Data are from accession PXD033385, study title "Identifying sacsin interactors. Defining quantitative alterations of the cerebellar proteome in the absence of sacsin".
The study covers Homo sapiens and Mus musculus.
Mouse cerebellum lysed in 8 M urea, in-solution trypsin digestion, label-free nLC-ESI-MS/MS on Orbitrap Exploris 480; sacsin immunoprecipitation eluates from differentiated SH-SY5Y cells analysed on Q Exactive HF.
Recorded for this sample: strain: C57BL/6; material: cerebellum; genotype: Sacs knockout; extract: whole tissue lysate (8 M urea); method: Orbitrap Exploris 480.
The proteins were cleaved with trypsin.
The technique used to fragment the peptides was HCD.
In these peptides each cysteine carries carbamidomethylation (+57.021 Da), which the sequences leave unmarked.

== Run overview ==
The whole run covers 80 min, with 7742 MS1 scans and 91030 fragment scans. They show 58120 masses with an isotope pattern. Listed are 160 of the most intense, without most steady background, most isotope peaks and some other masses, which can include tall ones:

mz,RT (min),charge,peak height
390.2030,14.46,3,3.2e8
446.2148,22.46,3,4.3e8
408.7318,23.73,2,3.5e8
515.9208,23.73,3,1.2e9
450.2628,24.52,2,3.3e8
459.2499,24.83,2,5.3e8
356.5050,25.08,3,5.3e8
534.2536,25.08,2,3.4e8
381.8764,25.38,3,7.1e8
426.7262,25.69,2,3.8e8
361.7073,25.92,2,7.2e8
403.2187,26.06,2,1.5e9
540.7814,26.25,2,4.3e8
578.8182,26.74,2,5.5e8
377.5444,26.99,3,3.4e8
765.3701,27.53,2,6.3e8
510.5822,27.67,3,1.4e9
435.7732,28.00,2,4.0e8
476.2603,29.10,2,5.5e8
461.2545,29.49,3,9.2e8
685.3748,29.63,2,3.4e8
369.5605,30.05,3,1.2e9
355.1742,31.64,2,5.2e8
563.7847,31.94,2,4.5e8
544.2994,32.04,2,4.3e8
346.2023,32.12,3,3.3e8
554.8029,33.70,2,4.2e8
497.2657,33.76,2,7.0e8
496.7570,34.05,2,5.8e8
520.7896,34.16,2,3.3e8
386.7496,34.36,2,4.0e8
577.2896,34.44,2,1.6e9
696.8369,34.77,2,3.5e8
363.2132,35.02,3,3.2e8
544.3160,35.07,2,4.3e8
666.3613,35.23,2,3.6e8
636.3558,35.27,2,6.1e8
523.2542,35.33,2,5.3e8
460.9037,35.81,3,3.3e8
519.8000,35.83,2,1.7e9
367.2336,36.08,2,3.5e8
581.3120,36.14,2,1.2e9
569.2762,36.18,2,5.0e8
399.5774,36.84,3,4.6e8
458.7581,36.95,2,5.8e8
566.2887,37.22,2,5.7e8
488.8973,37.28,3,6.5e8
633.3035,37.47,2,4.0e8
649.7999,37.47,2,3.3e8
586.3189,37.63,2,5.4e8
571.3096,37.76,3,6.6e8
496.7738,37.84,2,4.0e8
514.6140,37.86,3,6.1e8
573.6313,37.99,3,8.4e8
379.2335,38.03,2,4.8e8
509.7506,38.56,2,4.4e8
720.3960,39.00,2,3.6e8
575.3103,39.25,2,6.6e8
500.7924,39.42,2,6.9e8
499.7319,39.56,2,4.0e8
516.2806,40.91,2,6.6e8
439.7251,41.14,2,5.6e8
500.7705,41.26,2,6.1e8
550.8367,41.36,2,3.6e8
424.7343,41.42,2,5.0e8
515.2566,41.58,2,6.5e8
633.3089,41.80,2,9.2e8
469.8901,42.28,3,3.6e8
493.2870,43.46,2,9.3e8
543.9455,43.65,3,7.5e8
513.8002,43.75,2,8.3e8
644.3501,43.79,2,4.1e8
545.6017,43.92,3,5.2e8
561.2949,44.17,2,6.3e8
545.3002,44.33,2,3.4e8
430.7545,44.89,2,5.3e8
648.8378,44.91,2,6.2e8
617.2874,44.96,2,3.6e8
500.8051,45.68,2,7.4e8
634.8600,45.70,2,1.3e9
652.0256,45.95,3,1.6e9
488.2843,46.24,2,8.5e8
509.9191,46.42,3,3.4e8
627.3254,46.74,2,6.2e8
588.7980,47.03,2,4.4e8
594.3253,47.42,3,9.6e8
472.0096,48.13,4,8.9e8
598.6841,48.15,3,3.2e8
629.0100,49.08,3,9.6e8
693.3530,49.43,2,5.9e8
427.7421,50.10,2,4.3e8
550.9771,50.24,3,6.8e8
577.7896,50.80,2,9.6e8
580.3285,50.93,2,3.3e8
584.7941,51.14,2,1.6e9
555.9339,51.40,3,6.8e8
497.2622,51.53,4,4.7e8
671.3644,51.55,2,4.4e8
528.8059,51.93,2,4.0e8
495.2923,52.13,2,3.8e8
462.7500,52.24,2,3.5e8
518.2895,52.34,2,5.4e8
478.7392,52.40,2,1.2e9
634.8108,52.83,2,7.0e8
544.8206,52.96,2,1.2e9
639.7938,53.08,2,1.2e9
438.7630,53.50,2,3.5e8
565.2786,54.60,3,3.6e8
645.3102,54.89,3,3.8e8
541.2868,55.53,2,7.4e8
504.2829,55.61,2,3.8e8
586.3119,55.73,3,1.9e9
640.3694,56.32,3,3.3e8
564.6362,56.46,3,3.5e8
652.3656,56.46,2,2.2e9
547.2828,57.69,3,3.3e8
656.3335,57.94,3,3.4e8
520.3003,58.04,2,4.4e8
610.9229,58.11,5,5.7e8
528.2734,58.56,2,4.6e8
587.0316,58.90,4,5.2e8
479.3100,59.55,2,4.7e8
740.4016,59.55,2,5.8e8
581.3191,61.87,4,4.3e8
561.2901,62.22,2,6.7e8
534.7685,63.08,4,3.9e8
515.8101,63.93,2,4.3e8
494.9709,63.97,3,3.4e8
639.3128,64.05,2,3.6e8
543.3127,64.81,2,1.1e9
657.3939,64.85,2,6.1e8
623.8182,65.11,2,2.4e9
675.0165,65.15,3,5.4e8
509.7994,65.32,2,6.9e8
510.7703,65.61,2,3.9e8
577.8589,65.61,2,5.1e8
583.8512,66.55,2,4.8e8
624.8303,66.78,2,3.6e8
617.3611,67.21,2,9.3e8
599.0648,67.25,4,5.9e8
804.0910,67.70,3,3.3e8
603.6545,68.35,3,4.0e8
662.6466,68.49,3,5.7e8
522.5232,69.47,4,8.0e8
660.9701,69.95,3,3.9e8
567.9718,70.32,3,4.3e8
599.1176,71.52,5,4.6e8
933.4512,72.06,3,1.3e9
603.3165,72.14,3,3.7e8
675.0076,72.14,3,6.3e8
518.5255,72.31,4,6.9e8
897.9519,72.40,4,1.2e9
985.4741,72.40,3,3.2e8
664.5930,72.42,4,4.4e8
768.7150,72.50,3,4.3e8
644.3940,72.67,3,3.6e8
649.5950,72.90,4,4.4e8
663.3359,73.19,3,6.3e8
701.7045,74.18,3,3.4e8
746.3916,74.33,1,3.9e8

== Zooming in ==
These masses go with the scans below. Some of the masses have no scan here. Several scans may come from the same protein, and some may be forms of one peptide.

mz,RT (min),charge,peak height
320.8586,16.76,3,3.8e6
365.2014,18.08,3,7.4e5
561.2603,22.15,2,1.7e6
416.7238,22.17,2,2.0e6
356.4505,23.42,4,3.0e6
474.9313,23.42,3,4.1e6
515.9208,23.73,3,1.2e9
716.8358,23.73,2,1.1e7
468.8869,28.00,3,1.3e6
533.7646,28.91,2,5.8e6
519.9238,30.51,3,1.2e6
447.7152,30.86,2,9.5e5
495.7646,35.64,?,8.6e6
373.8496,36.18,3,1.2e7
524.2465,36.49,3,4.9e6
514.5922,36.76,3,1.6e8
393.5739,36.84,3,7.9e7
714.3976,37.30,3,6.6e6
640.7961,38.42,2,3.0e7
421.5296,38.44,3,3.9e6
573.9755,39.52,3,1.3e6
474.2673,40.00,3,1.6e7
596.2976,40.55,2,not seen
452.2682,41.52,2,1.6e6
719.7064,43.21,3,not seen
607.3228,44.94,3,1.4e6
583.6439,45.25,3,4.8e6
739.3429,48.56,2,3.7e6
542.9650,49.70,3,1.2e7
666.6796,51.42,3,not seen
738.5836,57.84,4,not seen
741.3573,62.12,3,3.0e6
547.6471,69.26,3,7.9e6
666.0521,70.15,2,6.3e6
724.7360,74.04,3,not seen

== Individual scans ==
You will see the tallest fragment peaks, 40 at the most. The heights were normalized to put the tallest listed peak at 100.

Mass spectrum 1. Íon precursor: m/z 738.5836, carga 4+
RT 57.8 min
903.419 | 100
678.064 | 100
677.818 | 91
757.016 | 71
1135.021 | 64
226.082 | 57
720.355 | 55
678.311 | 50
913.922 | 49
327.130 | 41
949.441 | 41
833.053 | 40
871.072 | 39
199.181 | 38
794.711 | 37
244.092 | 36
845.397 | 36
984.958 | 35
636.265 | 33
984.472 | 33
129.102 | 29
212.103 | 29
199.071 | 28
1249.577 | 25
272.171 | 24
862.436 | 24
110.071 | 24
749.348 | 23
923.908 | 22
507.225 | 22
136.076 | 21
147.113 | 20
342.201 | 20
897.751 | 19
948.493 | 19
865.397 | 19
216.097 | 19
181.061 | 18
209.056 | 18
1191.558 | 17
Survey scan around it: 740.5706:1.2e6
First choice: ENPNDLGGWAAHGDRESPADLLEMNDK
P(correct): 99%
Source protein: Reticulon-3 (Rtn3, Q9ES97)
Peak annotations: y1 at 147.113, y4 at 507.225, y5 at 636.265, y6 at 749.348, y7 at 862.436, y15 2+ at 845.397, y16 2+ at 913.922, y17 2+ at 949.441, y18 2+ at 984.958, y21 2+ at 1135.021, y21 3+ at 757.016, y22 2+ at 1191.558, y22 3+ at 794.711, y23 3+ at 833.053, y24 3+ at 871.072, y25 3+ at 903.419, y25 4+ at 677.818, b2 at 244.092, y1-H2O at 129.102, b2-H2O at 226.082, a2 at 216.097, NP internal at 212.103, PND internal at 327.130, DLL internal at 342.201, imm H at 110.071, y25 4+ iso1 at 678.064, y25 4+ iso2 at 678.311

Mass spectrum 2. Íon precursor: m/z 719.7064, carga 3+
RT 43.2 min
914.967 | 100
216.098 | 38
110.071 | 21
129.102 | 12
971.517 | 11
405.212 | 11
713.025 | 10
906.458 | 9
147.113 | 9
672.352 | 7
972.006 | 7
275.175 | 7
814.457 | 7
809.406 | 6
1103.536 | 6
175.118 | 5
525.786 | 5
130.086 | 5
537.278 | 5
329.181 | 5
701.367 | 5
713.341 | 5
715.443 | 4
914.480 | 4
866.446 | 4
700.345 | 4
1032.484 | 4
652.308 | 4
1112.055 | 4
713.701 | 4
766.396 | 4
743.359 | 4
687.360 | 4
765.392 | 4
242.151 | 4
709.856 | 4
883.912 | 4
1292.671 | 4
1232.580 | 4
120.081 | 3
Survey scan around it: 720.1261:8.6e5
First choice: SQIPAERPTAQNVLDAYQR
P(correct): 90%
Source protein: Protein O-mannose kinase (Pomk, Q3TUA9)
Peak annotations: y1 at 175.118, y4 at 537.278, y5 at 652.308, y6 at 765.392, y13 2+ at 766.396, y15 2+ at 866.446, y16 2+ at 914.967, y17 2+ at 971.517, b2 at 216.098, b3 at 329.181, y16-NH3 2+ at 906.458, precursor-H2O 3+ at 713.701, QI internal at 242.151

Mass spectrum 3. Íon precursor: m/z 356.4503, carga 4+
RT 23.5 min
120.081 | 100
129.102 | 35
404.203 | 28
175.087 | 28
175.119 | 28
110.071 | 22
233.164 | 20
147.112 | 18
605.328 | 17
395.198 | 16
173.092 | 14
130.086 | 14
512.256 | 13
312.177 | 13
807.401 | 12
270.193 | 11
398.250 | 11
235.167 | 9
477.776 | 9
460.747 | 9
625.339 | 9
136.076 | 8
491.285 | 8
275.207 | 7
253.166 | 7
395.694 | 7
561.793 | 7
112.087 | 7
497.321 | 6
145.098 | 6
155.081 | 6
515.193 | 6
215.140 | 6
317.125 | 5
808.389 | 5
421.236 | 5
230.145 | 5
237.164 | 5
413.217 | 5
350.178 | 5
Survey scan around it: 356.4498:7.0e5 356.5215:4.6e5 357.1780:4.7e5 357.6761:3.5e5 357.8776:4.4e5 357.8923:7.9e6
First choice: LRQVTAELAEHR
P(correct): 99%
Source protein: PH and SEC7 domain-containing protein 2 (Psd2, Q6P1I6)
Peak annotations: y1 at 175.119, y2 at 312.177, y4 at 512.256, y5 at 625.339, y7 2+ at 413.217, b2 at 270.193, b3 at 398.250, b4 at 497.321, y7-H2O at 807.401, y7-NH3 at 808.389, y7-H2O 2+ at 404.203, b2-NH3 at 253.166, imm H at 110.071, imm R-NH3 at 112.087

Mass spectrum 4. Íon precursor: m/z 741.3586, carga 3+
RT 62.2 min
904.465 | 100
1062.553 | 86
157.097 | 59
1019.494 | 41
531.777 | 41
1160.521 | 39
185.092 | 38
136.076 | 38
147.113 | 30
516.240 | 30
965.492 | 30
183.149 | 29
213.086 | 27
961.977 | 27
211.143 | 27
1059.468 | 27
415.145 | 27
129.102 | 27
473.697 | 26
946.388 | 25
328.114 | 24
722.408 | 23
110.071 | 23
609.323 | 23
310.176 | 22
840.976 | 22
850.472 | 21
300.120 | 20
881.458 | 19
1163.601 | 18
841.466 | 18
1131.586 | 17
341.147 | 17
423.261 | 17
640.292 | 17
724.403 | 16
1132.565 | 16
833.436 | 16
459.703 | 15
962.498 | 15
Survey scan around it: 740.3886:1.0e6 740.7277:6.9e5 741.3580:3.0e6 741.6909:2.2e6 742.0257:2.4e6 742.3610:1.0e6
First choice: SPDDPS(+27.99)RYITPDQLADLYK
P(correct): 85%
Lower-ranked matches: none of these, 15%
Source protein: Alpha-enolase (Eno1, P17182)
Peak annotations: y1 at 147.113, y2 at 310.176, y3 at 423.261, y5 at 609.323, y6 at 722.408, y7 at 850.472, y8 at 965.492, y9 at 1062.553, y9 2+ at 531.777, y10 at 1163.601, y15 2+ at 904.465, y16 2+ at 961.977, y17 2+ at 1019.494, b2 at 185.092, b3 at 300.120, b4 at 415.145, b8 at 946.388, b8 2+ at 473.697, b9 at 1059.468, b10 at 1160.521, y1-H2O at 129.102, y7-NH3 at 833.436, a2 at 157.097, PD internal at 213.086, PDD internal at 328.114, PDQ internal at 341.147, PDQLAD internal at 640.292, imm Y at 136.076

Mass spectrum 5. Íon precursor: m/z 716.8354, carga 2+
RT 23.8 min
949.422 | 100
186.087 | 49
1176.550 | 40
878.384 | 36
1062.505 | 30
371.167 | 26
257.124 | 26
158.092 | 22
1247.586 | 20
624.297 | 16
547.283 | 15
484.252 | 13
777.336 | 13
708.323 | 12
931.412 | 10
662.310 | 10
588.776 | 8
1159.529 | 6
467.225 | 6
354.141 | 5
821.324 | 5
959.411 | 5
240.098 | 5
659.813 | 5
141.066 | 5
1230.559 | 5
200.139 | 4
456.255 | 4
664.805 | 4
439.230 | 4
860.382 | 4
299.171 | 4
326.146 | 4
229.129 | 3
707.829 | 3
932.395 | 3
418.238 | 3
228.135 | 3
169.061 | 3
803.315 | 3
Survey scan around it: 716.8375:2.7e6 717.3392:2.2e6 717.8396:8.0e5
First choice: NAANIATDDERDK
P(correct): 99%
Source protein: Sodium/potassium-transporting ATPase subunit beta-2 (Atp1b2, P14231)
Peak annotations: y3 at 418.238, y4 at 547.283, y5 at 662.310, y6 at 777.336, y7 at 878.384, y8 at 949.422, y9 at 1062.505, y10 at 1176.550, y10 2+ at 588.776, y11 at 1247.586, y11 2+ at 624.297, y12 2+ at 659.813, b2 at 186.087, b3 at 257.124, b4 at 371.167, b5 at 484.252, y7-H2O at 860.382, y8-H2O at 931.412, y8-NH3 at 932.395, y10-NH3 at 1159.529, y11-NH3 at 1230.559, b2-NH3 at 169.061, b3-NH3 at 240.098, b4-NH3 at 354.141, b5-NH3 at 467.225, a2 at 158.092, a3 at 229.129, a5 at 456.255, precursor-H2O 2+ at 707.829, precursor-NH3 2+ at 708.323, NI-CO internal at 200.139, NI internal at 228.135, ANI internal at 299.171

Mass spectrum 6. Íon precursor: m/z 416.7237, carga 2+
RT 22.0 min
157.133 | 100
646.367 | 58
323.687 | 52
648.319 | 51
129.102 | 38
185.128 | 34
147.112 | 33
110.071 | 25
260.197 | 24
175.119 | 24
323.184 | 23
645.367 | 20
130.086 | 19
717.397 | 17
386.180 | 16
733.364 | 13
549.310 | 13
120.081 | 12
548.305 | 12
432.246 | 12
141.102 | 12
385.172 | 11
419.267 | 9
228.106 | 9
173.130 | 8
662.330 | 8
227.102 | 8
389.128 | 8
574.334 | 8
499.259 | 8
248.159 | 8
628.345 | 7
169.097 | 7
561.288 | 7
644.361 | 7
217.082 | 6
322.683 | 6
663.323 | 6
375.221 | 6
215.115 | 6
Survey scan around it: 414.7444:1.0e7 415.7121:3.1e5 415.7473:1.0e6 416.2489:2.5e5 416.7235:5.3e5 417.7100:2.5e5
First choice: ALSEGDLK
P(correct): 99%
Source protein: PH and SEC7 domain-containing protein 2 (Psd2, Q6P1I6)
Peak annotations: y1 at 147.112, y2 at 260.197, y3 at 375.221, y4 at 432.246, y5 at 561.288, y6 at 648.319, b2 at 185.128, y1-H2O at 129.102, y1-NH3 at 130.086, a2 at 157.133, SEGD internal at 389.128

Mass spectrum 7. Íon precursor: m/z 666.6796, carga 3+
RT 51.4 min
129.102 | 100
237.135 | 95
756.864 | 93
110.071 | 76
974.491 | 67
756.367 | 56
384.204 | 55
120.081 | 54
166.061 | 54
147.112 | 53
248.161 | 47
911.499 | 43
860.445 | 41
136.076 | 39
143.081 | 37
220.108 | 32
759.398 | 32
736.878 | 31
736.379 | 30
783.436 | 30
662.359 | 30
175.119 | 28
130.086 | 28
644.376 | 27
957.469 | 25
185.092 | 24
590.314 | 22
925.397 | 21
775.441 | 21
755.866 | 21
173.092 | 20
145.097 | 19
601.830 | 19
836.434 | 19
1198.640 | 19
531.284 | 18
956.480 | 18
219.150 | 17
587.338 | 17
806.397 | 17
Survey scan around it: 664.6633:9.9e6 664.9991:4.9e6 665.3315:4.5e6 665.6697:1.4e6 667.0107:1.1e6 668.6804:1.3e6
First choice: AASPSICIANTHLLYNPR
P(correct): 90%
Source protein: Protein angel homolog 2 (Angel2, Q8K1C0)
Peak annotations: y1 at 175.119, y5 at 662.359, y6 at 775.441, y10 at 1198.640, y12 2+ at 736.379, y14 2+ at 836.434, b2 at 143.081, imm H at 110.071, imm Y at 136.076, y12 2+ iso1 at 736.878

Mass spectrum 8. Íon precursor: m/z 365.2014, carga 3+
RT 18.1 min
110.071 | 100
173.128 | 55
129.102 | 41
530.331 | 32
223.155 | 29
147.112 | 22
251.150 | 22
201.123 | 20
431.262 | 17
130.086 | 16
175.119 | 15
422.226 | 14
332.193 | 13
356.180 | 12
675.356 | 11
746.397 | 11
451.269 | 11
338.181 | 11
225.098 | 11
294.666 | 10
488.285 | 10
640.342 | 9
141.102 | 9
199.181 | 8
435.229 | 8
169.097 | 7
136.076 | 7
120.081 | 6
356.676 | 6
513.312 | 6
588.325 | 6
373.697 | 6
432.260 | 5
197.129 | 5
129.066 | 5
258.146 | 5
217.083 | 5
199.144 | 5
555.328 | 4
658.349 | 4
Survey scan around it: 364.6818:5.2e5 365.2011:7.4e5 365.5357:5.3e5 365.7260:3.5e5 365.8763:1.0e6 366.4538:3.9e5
First choice: HLPASHLYR
P(correct): 99%
Source protein: Raftlin-2 (Rftn2, Q8CHX7)
Peak annotations: y1 at 175.119, y2 at 338.181, y3 at 451.269, y4 at 588.325, y4 2+ at 294.666, y5 at 675.356, y6 at 746.397, y6 2+ at 373.697, y7 2+ at 422.226, b2 at 251.150, a2 at 223.155, PA-CO internal at 141.102, PA internal at 169.097, SH internal at 225.098, imm H at 110.071, imm Y at 136.076

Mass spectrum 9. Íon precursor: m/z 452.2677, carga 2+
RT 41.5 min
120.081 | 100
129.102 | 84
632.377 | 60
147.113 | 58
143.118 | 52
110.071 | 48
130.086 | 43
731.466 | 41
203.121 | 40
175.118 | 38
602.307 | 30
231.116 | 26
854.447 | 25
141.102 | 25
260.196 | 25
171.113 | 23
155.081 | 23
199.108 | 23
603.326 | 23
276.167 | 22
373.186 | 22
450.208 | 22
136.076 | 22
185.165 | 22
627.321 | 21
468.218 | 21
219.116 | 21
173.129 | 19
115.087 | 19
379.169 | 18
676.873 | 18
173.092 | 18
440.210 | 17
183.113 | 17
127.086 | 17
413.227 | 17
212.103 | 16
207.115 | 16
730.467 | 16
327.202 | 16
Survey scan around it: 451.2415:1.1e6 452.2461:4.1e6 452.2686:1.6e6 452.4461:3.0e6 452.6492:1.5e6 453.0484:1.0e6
First choice: no reliable match

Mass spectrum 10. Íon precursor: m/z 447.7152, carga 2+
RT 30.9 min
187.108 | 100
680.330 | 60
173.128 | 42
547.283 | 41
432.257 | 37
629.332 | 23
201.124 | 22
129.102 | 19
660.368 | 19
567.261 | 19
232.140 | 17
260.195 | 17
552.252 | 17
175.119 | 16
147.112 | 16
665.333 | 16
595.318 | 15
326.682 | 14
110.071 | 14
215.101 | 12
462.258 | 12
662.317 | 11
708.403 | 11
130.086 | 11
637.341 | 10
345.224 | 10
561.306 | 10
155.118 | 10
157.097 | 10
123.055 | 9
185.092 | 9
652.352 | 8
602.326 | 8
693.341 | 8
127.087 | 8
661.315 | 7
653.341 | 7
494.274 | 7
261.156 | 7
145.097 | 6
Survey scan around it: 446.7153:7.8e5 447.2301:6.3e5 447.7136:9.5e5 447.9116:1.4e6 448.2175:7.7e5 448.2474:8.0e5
First choice: DVSMSDLK
P(correct): 98%
Source protein: Exocyst complex component 6B (Exoc6b, A6H5Z3)
Peak annotations: y1 at 147.112, y2 at 260.195, y4 at 462.258, y6 at 680.330, b2 at 215.101, y1-H2O at 129.102, y1-NH3 at 130.086, y6-H2O at 662.317, a2 at 187.108

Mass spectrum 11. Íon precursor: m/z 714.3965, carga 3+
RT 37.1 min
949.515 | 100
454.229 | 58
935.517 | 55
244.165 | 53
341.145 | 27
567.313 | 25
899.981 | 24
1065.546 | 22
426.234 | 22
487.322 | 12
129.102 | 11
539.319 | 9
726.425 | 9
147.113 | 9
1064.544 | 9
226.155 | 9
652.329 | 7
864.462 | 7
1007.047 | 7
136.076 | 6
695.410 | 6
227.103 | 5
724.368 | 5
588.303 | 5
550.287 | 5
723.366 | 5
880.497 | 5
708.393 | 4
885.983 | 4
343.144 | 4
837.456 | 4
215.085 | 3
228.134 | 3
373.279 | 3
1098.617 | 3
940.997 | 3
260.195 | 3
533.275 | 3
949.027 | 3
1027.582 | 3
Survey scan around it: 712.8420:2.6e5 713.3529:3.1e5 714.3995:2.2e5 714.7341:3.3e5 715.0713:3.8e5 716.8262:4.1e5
First choice: VRIQTQPGYANTLREAVPK
P(correct): 90%
Source protein: Solute carrier family 25 member 3 (Slc25a3, Q8VEM8)
Peak annotations: y1 at 147.113, y2 at 244.165, y9 at 1027.582, y10 at 1098.617, b6 at 726.425, b8 at 880.497, b15 2+ at 864.462, b16 2+ at 899.981, b17 2+ at 949.515, y1-H2O at 129.102, y2-H2O at 226.155, b17-NH3 2+ at 940.997, imm Y at 136.076

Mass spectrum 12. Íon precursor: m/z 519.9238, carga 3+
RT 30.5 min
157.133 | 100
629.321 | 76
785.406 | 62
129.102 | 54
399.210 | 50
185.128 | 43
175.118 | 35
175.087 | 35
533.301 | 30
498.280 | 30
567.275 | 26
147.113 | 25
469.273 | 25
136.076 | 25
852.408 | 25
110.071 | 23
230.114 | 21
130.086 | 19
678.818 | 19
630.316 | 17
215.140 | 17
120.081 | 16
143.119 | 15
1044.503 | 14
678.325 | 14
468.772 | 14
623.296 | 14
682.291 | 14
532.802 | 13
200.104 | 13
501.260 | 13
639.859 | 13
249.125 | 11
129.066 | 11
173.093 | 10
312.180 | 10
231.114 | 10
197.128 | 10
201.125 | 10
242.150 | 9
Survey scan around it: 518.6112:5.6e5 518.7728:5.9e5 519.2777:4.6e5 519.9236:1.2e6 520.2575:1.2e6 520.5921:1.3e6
First choice: LAQSNGW(+15.99)GVMVSHR
P(correct): 90%
Lower-ranked matches: LAQSNGWGVM(+15.99)VSHR, 10%
Same sequence; the site is what is uncertain.
Source protein: Alpha-enolase (Eno1, P17182) (or a close relative)
Peak annotations, assuming the first: y1 at 175.118, y2 at 312.180, y3 at 399.210, y4 at 498.280, y5 at 629.321, y7 at 785.406, y9 at 1044.503, y11 2+ at 623.296, b2 at 185.128, y12-H2O 2+ at 678.325, y12-NH3 2+ at 678.818, a2 at 157.133, AQ internal at 200.104, imm H at 110.071

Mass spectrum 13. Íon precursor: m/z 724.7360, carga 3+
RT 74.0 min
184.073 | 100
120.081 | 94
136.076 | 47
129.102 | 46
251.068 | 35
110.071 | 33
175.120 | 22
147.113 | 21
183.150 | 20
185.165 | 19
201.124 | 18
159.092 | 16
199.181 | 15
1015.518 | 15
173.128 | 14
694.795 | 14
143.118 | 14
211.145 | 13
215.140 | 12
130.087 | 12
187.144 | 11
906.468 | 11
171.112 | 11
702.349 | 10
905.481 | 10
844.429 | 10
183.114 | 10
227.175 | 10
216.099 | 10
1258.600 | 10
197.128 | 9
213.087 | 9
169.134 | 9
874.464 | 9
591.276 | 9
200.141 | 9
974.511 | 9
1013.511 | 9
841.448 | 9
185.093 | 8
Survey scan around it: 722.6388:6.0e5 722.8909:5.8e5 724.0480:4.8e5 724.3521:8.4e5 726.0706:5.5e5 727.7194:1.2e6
First choice: no peptide assigned

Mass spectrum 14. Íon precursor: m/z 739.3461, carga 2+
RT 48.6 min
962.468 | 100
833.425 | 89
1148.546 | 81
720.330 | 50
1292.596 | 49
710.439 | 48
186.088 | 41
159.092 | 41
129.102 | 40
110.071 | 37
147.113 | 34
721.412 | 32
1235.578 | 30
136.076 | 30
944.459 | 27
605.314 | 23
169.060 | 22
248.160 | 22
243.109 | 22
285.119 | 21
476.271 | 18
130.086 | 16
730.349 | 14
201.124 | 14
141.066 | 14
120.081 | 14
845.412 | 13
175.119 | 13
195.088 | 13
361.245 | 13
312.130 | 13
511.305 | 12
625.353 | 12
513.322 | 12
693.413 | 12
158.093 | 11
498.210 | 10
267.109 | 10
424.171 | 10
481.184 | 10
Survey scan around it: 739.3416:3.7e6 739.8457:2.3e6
First choice: ANGSWELDEDLTK
P(correct): 99%
Source protein: von Willebrand factor A domain-containing protein 5A (Vwa5a, Q99KC8)
Peak annotations: y1 at 147.113, y2 at 248.160, y3 at 361.245, y4 at 476.271, y5 at 605.314, y7 at 833.425, y8 at 962.468, y9 at 1148.546, y10 at 1235.578, y11 at 1292.596, b2 at 186.088, b3 at 243.109, y1-H2O at 129.102, y1-NH3 at 130.086, y8-H2O at 944.459, b2-NH3 at 169.060, b4-H2O at 312.130, b5-H2O at 498.210, a2 at 158.093, imm W at 159.092

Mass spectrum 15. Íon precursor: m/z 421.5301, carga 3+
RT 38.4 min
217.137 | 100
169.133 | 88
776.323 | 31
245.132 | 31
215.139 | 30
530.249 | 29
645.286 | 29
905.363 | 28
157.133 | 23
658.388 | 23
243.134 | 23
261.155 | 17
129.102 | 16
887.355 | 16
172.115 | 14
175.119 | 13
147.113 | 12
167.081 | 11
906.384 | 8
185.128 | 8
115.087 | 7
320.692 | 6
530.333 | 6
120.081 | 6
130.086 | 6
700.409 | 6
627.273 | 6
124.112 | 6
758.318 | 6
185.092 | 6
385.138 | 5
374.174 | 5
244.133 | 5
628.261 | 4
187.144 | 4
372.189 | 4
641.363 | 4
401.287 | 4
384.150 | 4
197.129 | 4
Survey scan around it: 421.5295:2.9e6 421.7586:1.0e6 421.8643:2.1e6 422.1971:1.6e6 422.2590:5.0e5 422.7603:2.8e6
First choice: LMIEMDGT(-18.01)ENK
P(correct): 50%
Lower-ranked matches: LMIEMDGTE(-18.01)NK, 35%; none of these, 15%
Same sequence; the site is what is uncertain.
Source protein: Alpha-enolase (Eno1, P17182)
Peak annotations, assuming the first: y1 at 147.113, y2 at 261.155, y6 at 645.286, y7 at 776.323, y8 at 905.363, b2 at 245.132, y1-H2O at 129.102, y1-NH3 at 130.086, y3-H2O at 372.189, y6-H2O at 627.273, y6-NH3 at 628.261, y7-H2O at 758.318, y8-H2O at 887.355, a2 at 217.137, IE-CO internal at 215.139, IE internal at 243.134, MIE internal at 374.174, GT(-18.01)EN internal at 384.150, DGT(-18.01)E internal at 385.138

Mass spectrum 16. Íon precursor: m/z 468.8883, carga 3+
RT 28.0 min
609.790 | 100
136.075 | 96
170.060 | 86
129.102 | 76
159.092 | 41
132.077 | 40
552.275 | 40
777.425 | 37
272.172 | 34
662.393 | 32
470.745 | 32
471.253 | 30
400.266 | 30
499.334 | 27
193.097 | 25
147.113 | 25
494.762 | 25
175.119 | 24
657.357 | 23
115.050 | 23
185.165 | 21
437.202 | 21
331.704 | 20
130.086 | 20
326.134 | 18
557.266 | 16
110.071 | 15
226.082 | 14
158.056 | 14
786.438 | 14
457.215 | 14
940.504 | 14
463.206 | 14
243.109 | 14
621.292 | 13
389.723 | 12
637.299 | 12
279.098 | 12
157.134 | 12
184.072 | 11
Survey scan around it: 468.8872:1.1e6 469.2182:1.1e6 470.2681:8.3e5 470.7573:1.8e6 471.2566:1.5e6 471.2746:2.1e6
First choice: no peptide assigned

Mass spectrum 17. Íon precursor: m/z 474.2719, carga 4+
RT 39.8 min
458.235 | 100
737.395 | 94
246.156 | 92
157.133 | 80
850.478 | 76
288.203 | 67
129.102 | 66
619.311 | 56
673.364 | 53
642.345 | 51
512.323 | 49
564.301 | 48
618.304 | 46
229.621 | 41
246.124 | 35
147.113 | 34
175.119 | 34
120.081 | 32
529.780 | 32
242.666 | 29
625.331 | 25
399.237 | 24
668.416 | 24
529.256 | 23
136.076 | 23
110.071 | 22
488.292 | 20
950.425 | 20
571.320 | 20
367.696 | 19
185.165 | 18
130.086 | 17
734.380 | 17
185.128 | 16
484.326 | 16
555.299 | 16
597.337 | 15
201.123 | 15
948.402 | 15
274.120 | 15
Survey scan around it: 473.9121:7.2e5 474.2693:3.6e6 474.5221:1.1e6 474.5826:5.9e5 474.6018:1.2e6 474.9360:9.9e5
First choice: LREIVGVSTVWRDHVK
P(correct): 90%
Source protein: Acyl-coenzyme A thioesterase 9, mitochondrial (Acot9, Q9R0X4)
Peak annotations: y1 at 147.113, y9 2+ at 564.301, y11 2+ at 642.345, b3 at 399.237, b4 at 512.323, b6 at 668.416, y1-H2O at 129.102, y1-NH3 at 130.086, y9-H2O 2+ at 555.299, a4 at 484.326, imm H at 110.071
Apparently also in the isolation window: SLRGPPELLPDAR [z=3] - y1 at 175.119, b2 at 201.123, y2 at 246.156, y4 at 458.235, y5 at 571.320, b7 at 737.395, b8 at 850.478

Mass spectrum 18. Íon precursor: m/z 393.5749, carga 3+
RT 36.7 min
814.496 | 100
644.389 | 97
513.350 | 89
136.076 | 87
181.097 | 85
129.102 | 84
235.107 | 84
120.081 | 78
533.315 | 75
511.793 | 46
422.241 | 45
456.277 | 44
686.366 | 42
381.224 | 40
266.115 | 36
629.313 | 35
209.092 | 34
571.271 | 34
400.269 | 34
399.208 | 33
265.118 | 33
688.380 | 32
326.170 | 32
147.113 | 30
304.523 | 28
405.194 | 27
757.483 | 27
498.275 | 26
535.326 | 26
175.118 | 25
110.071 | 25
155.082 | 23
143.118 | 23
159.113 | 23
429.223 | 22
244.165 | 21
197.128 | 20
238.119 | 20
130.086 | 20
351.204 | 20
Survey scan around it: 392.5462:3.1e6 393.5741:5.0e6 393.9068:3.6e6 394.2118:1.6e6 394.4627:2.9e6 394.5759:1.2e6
First choice: LAT(-18.01)PGLMIRPK
P(correct): 85%
Lower-ranked matches: none of these, 15%
Source protein: Sodium/potassium-transporting ATPase subunit beta-2 (Atp1b2, P14231)
Peak annotations: y1 at 147.113, y2 at 244.165, y3 at 400.269, y4 at 513.350, y5 at 644.389, y6 at 757.483, y7 at 814.496, y8 2+ at 456.277, y8 3+ at 304.523, y10 2+ at 533.315, b5 at 422.241, b6 at 535.326, y1-H2O at 129.102, y1-NH3 at 130.086, T(-18.01)PG internal at 238.119, T(-18.01)PGL internal at 351.204, PGLM internal at 399.208

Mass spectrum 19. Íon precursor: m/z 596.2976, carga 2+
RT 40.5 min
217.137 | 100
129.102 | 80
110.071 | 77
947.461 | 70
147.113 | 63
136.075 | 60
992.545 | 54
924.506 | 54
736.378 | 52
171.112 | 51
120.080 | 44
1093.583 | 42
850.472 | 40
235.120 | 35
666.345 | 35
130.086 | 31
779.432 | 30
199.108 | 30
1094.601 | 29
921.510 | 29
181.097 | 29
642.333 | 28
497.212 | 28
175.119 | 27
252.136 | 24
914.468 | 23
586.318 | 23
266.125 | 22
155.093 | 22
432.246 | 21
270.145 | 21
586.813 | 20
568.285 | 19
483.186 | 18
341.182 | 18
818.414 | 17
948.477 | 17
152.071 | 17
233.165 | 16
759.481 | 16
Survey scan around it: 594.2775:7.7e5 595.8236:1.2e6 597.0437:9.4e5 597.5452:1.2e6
First choice: MIEDLELSNK
P(correct): 90%
Source protein: ATP-binding cassette sub-family A member 2 (Abca2, P41234)
Peak annotations: y1 at 147.113, y7 at 818.414, y8 at 947.461, y1-H2O at 129.102, y1-NH3 at 130.086, a2 at 217.137

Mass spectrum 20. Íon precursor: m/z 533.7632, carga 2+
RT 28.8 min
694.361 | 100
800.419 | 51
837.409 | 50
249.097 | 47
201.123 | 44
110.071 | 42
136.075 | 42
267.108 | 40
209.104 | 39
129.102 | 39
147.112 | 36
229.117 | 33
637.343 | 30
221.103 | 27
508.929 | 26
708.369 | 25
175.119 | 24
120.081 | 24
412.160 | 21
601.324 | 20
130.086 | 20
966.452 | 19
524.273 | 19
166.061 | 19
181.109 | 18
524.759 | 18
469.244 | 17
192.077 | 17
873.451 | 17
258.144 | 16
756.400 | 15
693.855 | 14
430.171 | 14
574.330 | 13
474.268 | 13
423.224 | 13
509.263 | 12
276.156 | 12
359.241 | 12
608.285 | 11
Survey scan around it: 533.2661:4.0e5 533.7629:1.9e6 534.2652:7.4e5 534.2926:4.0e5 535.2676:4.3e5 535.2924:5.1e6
First choice: EHYLTFEK
P(correct): 99%
Source protein: PH and SEC7 domain-containing protein 2 (Psd2, Q6P1I6)
Peak annotations: y1 at 147.112, y2 at 276.156, y3 at 423.224, y4 at 524.273, y5 at 637.343, y6 at 800.419, y7 2+ at 469.244, b2 at 267.108, b3 at 430.171, y1-H2O at 129.102, y1-NH3 at 130.086, y2-H2O at 258.144, b2-H2O at 249.097, b3-H2O at 412.160, precursor-H2O 2+ at 524.759, imm H at 110.071, imm F at 120.081, imm Y at 136.075
Apparently also in the isolation window: VEEAYDLAR [z=2] - y1 at 175.119, b2 at 229.117, y3 at 359.241, y4 at 474.268, y6 at 708.369, y7 at 837.409, y8 at 966.452

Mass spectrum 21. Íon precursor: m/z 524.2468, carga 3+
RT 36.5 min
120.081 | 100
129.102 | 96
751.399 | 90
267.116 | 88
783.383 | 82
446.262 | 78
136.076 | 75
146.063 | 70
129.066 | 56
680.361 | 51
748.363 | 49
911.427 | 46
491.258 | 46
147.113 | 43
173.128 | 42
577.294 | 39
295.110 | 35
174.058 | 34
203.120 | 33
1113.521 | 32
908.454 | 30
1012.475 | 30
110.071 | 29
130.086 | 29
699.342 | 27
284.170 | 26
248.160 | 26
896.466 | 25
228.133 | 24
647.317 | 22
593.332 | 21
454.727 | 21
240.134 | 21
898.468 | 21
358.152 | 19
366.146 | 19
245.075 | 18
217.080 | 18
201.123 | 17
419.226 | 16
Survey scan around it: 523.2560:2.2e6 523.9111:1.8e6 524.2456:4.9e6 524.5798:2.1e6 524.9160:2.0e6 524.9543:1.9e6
First choice: (+42.01)-MDEEKLPCELHK
P(correct): 99%
Source protein: PH and SEC7 domain-containing protein 2 (Psd2, Q6P1I6)
Peak annotations: y1 at 147.113, y2 at 284.170, y6 at 783.383, y7 at 896.466, y11 2+ at 699.342, b1 at 174.058, y1-H2O at 129.102, y1-NH3 at 130.086, a1 at 146.063, imm H at 110.071
Apparently also in the isolation window: M(+15.99)FASFPTTK [z=2] - y2 at 248.160, b2 at 295.110, b3 at 366.146, y4 at 446.262, y5 at 593.332, y6 at 680.361, y7 at 751.399, y8 at 898.468

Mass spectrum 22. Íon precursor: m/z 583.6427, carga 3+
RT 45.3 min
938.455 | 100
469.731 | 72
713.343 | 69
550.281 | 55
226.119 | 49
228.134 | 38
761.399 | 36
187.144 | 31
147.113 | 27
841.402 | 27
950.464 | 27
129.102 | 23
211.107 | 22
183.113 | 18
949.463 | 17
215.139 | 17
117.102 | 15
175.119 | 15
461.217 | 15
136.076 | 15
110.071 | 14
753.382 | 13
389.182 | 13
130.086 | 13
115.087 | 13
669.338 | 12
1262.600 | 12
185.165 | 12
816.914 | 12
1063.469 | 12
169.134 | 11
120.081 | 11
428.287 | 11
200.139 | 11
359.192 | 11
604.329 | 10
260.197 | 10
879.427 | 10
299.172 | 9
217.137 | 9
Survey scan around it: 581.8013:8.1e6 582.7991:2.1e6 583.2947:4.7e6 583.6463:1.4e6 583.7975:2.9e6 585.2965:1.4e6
First choice: VQAINVSSRFEEEIK
P(correct): 90%
Source protein: EF-hand domain-containing protein D2 (Efhd2, Q9D8Y0)
Peak annotations: y1 at 147.113, y2 at 260.197, y11 2+ at 669.338, y13 2+ at 761.399, b2 at 228.134, b3 at 299.172, y1-H2O at 129.102, y1-NH3 at 130.086, y14-NH3 2+ at 816.914, b2-NH3 at 211.107, a2 at 200.139, imm F at 120.081

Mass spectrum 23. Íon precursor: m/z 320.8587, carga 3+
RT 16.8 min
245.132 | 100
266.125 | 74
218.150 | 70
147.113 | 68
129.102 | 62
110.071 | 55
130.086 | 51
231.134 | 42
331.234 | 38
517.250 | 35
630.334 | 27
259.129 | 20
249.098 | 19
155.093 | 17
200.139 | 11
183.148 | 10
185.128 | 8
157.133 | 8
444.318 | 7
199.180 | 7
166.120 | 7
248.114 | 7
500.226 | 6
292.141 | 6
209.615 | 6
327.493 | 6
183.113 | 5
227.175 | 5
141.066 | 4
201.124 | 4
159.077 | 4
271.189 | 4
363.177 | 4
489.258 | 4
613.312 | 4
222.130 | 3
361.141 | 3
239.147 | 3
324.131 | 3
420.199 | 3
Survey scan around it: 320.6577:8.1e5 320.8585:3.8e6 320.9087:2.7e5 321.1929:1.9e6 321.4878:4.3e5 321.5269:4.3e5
First choice: (+42.01)-GFRNLIAK
P(correct): 40%
Lower-ranked matches: (+42.01)-GFRNLAIK, 10%; none of these, 50%
These differ by one swap of neighbours.
Peak annotations, assuming the first: y1 at 147.113, y2 at 218.150, y3 at 331.234, y3 2+ at 166.120, y4 at 444.318, b4 at 517.250, b4 2+ at 259.129, b5 at 630.334, y1-H2O at 129.102, y1-NH3 at 130.086, y2-H2O at 200.139, y2-NH3 at 201.124, b4-NH3 at 500.226, b5-NH3 at 613.312, a4 at 489.258, IA-CO internal at 157.133, IA internal at 185.128, LI-CO internal at 199.180, LI internal at 227.175

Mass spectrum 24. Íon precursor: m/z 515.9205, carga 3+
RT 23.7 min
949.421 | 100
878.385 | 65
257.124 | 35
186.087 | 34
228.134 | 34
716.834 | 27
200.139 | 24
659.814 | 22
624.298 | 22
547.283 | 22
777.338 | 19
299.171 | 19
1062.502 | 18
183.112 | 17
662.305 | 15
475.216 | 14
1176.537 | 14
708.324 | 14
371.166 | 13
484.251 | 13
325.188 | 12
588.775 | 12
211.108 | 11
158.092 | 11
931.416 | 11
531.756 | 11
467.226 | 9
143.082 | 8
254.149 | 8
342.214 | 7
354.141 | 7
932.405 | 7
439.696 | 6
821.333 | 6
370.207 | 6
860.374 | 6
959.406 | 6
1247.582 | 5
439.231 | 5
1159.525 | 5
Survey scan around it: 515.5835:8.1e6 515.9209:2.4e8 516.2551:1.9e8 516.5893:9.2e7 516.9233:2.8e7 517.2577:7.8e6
Relative to scan 5, this peptide measures about 113.08 Da heavier. The two peak together, so the shorter may have broken off the longer in the ion source. Recurring here: that scan's y7, y8, y9, y10, y10 2+, y11, y11 2+ and y12 2+. Shifted by that mass: that scan's b2 to 299.171 (b3 here), b3 to 370.207 (b4 here), b4 to 484.251 (b5 here).
First choice: INAANIATDDERDK
P(correct): 99%
Source protein: Sodium/potassium-transporting ATPase subunit beta-2 (Atp1b2, P14231)
Peak annotations: y4 at 547.283, y5 at 662.305, y6 at 777.338, y7 at 878.385, y7 2+ at 439.696, y8 at 949.421, y8 2+ at 475.216, y9 at 1062.502, y9 2+ at 531.756, y10 at 1176.537, y10 2+ at 588.775, y11 at 1247.582, y11 2+ at 624.298, y12 2+ at 659.814, y13 2+ at 716.834, b2 at 228.134, b3 at 299.171, b4 at 370.207, b5 at 484.251, y7-H2O at 860.374, y8-H2O at 931.416, y8-NH3 at 932.405, y10-NH3 at 1159.525, y13-NH3 2+ at 708.324, b2-NH3 at 211.108, b5-NH3 at 467.226, a2 at 200.139, a4 at 342.214, AA internal at 143.082, NA-CO internal at 158.092, NA internal at 186.087, NAA internal at 257.124, NAAN internal at 371.166

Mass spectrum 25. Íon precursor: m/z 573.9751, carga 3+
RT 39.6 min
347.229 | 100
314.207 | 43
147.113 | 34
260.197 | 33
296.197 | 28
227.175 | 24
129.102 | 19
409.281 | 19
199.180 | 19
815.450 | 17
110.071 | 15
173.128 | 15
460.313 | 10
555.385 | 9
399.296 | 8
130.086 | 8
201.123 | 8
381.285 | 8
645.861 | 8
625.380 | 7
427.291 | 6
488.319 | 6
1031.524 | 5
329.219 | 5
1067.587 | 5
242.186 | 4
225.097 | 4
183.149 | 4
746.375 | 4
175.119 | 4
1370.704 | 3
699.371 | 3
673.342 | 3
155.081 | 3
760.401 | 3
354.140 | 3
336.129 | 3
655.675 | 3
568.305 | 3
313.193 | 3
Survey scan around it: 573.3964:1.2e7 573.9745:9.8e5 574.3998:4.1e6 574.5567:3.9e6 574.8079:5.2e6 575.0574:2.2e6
First choice: SLDTHVTNNLHSIIR
P(correct): 90%
Source protein: Tubulin--tyrosine ligase-like protein 12 (Ttll12, Q3UDE2)
Peak annotations: y1 at 175.119, y4 at 488.319, y5 at 625.380, y5 2+ at 313.193, y9 at 1067.587, y13 2+ at 760.401, b2 at 201.123, a2 at 173.128, precursor-NH3 3+ at 568.305, imm H at 110.071

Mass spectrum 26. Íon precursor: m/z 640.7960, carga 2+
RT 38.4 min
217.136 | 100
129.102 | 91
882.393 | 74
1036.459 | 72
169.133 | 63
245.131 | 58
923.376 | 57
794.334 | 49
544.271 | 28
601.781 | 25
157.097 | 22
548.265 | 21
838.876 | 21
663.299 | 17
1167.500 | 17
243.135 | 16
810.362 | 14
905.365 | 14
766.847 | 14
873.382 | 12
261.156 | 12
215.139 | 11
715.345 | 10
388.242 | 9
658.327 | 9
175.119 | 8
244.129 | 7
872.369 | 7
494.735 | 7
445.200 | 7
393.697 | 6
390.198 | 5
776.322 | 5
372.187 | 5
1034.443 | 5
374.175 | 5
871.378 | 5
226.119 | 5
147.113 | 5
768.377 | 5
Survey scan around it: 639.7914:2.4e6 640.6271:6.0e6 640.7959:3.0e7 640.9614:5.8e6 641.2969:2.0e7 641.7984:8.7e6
First choice: LMIEMDGTENK
P(correct): 99%
Source protein: Alpha-enolase (Eno1, P17182)
Peak annotations: y1 at 147.113, y2 at 261.156, y3 at 390.198, y5 at 548.265, y6 at 663.299, y7 at 794.334, y8 at 923.376, y9 at 1036.459, y10 at 1167.500, b2 at 245.131, y1-H2O at 129.102, y2-NH3 at 244.129, y3-H2O at 372.187, y7-H2O at 776.322, y8-H2O at 905.365, b8-H2O at 873.382, a2 at 217.136, IE-CO internal at 215.139, IE internal at 243.135, MIE internal at 374.175

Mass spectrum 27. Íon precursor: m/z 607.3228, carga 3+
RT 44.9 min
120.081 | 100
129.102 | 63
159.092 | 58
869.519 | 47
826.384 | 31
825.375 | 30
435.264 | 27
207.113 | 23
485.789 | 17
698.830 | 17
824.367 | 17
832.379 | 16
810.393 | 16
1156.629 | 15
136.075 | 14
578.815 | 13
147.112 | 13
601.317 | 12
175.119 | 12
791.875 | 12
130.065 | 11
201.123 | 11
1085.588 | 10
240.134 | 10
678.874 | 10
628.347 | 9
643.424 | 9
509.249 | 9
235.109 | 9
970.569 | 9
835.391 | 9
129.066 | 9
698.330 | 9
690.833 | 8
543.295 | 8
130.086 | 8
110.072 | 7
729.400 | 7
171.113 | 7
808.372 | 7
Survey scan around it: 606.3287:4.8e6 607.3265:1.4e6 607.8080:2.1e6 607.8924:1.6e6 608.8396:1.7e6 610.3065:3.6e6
First choice: QSFTTVADTPENLRLK
P(correct): 99%
Source protein: LIM zinc-binding domain-containing Nebulette (Nebl, Q9DC07)
Peak annotations: y1 at 147.112, y5 at 643.424, y7 at 869.519, y7 2+ at 435.264, y8 at 970.569, y8 2+ at 485.789, y9 at 1085.588, y9 2+ at 543.295, y10 at 1156.629, y10 2+ at 578.815, y11 2+ at 628.347, y12 2+ at 678.874, y13 2+ at 729.400, y1-H2O at 129.102, y1-NH3 at 130.086, b8-H2O at 832.379, precursor-H2O 3+ at 601.317, VA internal at 171.113, TV internal at 201.123, SF-CO internal at 207.113, SF internal at 235.109, imm F at 120.081

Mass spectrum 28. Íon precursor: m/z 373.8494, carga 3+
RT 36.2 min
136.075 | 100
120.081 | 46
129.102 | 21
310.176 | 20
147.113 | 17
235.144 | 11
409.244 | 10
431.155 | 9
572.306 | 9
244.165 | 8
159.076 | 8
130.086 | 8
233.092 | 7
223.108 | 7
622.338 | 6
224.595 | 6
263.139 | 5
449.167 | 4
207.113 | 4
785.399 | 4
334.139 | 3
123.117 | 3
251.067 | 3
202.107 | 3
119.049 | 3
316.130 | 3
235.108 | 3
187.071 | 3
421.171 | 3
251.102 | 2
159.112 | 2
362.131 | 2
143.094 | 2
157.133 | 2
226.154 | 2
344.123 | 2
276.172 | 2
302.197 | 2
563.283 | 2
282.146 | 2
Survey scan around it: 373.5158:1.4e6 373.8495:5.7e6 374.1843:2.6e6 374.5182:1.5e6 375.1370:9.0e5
First choice: (-18.01)-ESYSVYVYK
P(correct): 70%
Lower-ranked matches: none of these, 30%
Source protein: Histone H2B type 1-C/E/G (H2bc4, Q6ZWY9) (or a close relative), if the peptide is right
Peak annotations: y1 at 147.113, y2 at 310.176, y3 at 409.244, y4 at 572.306, b3 at 362.131, b4 at 449.167, y1-H2O at 129.102, y1-NH3 at 130.086, b3-H2O at 344.123, b4-H2O at 431.155, a3 at 334.139, a4 at 421.171, SY-CO internal at 223.108, SY-H2O internal at 233.092, VY-CO internal at 235.144, SY internal at 251.102, VY internal at 263.139, imm Y at 136.075

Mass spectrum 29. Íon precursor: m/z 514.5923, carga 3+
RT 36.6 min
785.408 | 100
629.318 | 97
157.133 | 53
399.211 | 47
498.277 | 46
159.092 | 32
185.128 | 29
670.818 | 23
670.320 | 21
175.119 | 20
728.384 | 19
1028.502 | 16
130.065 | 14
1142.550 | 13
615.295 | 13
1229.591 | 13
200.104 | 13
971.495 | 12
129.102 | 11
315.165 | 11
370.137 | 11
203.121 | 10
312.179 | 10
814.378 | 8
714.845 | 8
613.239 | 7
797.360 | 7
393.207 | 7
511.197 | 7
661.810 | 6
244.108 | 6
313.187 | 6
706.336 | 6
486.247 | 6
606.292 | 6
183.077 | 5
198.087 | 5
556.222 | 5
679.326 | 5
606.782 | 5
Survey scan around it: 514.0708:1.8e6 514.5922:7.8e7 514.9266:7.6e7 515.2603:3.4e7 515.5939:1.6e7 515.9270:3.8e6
Against scan 12, the neutral mass is about 15.99 Da lighter. The peaks in common include scan 12's b2, y1, y2, y3, y4, y5 and y7. Moved by the same mass, divided by the ion's charge: that scan's y9 to 1028.502, y11 2+ to 615.295.
First choice: LAQSNGWGVMVSHR
P(correct): 99%
Source protein: Alpha-enolase (Eno1, P17182) (or a close relative)
Peak annotations: y1 at 175.119, y2 at 312.179, y3 at 399.211, y4 at 498.277, y5 at 629.318, y5 2+ at 315.165, y6 at 728.384, y7 at 785.408, y7 2+ at 393.207, y8 at 971.495, y8 2+ at 486.247, y9 at 1028.502, y10 at 1142.550, y11 at 1229.591, y11 2+ at 615.295, y12 2+ at 679.326, y13 2+ at 714.845, b2 at 185.128, b3 at 313.187, b8 at 814.378, y11-H2O 2+ at 606.292, y11-NH3 2+ at 606.782, y12-H2O 2+ at 670.320, y12-NH3 2+ at 670.818, y13-NH3 2+ at 706.336, b8-NH3 at 797.360, a2 at 157.133, AQ internal at 200.104, GW internal at 244.108, imm W at 159.092

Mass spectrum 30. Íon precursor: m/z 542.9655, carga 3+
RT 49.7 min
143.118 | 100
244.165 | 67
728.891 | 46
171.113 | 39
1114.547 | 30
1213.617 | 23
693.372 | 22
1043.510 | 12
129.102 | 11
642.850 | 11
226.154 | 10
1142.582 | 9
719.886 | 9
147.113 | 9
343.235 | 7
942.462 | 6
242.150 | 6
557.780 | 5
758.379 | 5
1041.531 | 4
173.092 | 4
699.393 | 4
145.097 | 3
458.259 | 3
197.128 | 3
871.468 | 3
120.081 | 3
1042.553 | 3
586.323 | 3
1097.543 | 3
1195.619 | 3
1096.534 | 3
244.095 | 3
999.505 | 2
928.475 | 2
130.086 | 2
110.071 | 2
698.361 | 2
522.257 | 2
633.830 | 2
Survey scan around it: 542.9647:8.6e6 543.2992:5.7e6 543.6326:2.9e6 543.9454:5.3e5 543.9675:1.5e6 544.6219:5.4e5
First choice: GLATSLRNDLQDVPK
P(correct): 99%
Source protein: Spartin (Spart, Q8R1X6)
Peak annotations: y1 at 147.113, y2 at 244.165, y3 at 343.235, y4 at 458.259, y5 at 586.323, y11 2+ at 642.850, y12 2+ at 693.372, y13 2+ at 728.891, b2 at 171.113, b3 at 242.150, b9 at 928.475, y1-H2O at 129.102, y1-NH3 at 130.086, y2-H2O at 226.154, y13-H2O 2+ at 719.886, b12-H2O 2+ at 633.830, a2 at 143.118, AT-CO internal at 145.097, AT internal at 173.092, VP internal at 197.128, QD internal at 244.095

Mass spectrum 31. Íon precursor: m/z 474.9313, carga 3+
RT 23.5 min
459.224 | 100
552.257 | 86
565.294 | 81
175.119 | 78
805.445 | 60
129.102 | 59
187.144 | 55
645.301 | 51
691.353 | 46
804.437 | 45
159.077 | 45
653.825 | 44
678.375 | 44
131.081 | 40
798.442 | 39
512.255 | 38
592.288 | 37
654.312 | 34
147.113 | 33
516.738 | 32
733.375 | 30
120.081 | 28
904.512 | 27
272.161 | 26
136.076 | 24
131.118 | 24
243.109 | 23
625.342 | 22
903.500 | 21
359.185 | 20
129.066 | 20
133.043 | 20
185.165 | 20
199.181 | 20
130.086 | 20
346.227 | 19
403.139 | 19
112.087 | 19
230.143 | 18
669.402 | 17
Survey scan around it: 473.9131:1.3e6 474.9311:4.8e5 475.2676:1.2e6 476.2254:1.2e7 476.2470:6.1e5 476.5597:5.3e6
The same neutral mass as scan 3, in a different charge state and at about the same time. The peaks in common include scan 3's y1, y4 and y5.
First choice: LRQVTAELAEHR
P(correct): 90%
Source protein: PH and SEC7 domain-containing protein 2 (Psd2, Q6P1I6)
Peak annotations: y1 at 175.119, y4 at 512.255, y5 at 625.342, b6 at 669.402, b7 at 798.442, imm R-NH3 at 112.087
Apparently also in the isolation window: ICNQVLVCERK [z=3] - y1 at 147.113, y4 at 592.288, y5 at 691.353, y6 at 804.437, y7 at 903.500

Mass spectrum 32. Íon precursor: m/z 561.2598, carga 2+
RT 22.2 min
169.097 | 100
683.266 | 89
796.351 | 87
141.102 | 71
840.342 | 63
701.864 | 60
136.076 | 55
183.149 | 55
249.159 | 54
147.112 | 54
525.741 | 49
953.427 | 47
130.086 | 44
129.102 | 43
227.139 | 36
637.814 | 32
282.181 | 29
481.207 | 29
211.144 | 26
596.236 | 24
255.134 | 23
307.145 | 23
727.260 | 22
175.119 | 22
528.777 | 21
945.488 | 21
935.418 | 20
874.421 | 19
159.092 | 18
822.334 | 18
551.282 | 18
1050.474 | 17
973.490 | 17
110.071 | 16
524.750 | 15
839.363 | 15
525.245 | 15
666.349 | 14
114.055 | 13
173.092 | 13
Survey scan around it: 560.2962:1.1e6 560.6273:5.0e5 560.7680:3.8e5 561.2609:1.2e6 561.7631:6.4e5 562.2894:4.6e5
First choice: no peptide assigned

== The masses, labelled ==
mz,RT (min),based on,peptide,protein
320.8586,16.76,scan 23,(+42.01)-GFRNLIAK (only a guess),-
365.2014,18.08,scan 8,HLPASHLYR,Rftn2
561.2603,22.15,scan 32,unknown,-
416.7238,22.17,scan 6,ALSEGDLK,Psd2
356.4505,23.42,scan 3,LRQVTAELAEHR,Psd2
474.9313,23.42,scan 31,LRQVTAELAEHR,Psd2
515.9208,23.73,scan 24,INAANIATDDERDK,Atp1b2
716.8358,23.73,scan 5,NAANIATDDERDK,Atp1b2
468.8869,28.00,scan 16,unknown,-
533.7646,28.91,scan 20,EHYLTFEK,Psd2
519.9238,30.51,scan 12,LAQSNGW(+15.99)GVMVSHR (site uncertain),Eno1 (or a close relative)
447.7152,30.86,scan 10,DVSMSDLK,Exoc6b
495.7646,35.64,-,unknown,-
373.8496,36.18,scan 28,(-18.01)-ESYSVYVYK (uncertain),"H2bc4 (or a close relative), if the peptide is right"
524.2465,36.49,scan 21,(+42.01)-MDEEKLPCELHK,Psd2
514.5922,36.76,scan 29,LAQSNGWGVMVSHR,Eno1 (or a close relative)
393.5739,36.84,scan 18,LAT(-18.01)PGLMIRPK,Atp1b2
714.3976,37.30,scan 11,VRIQTQPGYANTLREAVPK,Slc25a3
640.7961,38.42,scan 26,LMIEMDGTENK,Eno1
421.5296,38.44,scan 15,LMIEMDGT(-18.01)ENK (site uncertain),Eno1
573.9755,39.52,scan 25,SLDTHVTNNLHSIIR,Ttll12
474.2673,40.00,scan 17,LREIVGVSTVWRDHVK,Acot9
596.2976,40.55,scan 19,MIEDLELSNK,Abca2
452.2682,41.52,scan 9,unknown,-
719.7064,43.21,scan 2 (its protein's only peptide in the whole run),SQIPAERPTAQNVLDAYQR,Pomk (rests on one peptide)
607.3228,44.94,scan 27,QSFTTVADTPENLRLK,Nebl
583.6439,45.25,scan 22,VQAINVSSRFEEEIK,Efhd2
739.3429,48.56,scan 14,ANGSWELDEDLTK,Vwa5a
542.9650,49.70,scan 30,GLATSLRNDLQDVPK,Spart
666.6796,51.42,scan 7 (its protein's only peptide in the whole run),AASPSICIANTHLLYNPR,Angel2 (rests on one peptide)
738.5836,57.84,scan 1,ENPNDLGGWAAHGDRESPADLLEMNDK,Rtn3
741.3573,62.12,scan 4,SPDDPS(+27.99)RYITPDQLADLYK,Eno1
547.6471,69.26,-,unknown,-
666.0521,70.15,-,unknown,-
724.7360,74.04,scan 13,unknown,-

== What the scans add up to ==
- Scans 3, 6, 20, 21 and 31: 4 peptides of PH and SEC7 domain-containing protein 2 (Psd2, Q6P1I6). These scans cover residues 1-12, 560-567, 664-675 and 695-702 of its 770 residues.
- Scans 4, 12, 15, 26 and 29: 3 peptides of Alpha-enolase (Eno1, P17182). These scans cover residues 93-103, 263-281 and 359-372 of its 434 residues. 1 of the peptides could also come from a close relative.
- Scans 5, 18 and 24: 3 peptides of Sodium/potassium-transporting ATPase subunit beta-2 (Atp1b2, P14231). These scans cover residues 77-87 and 263-276 of its 290 residues.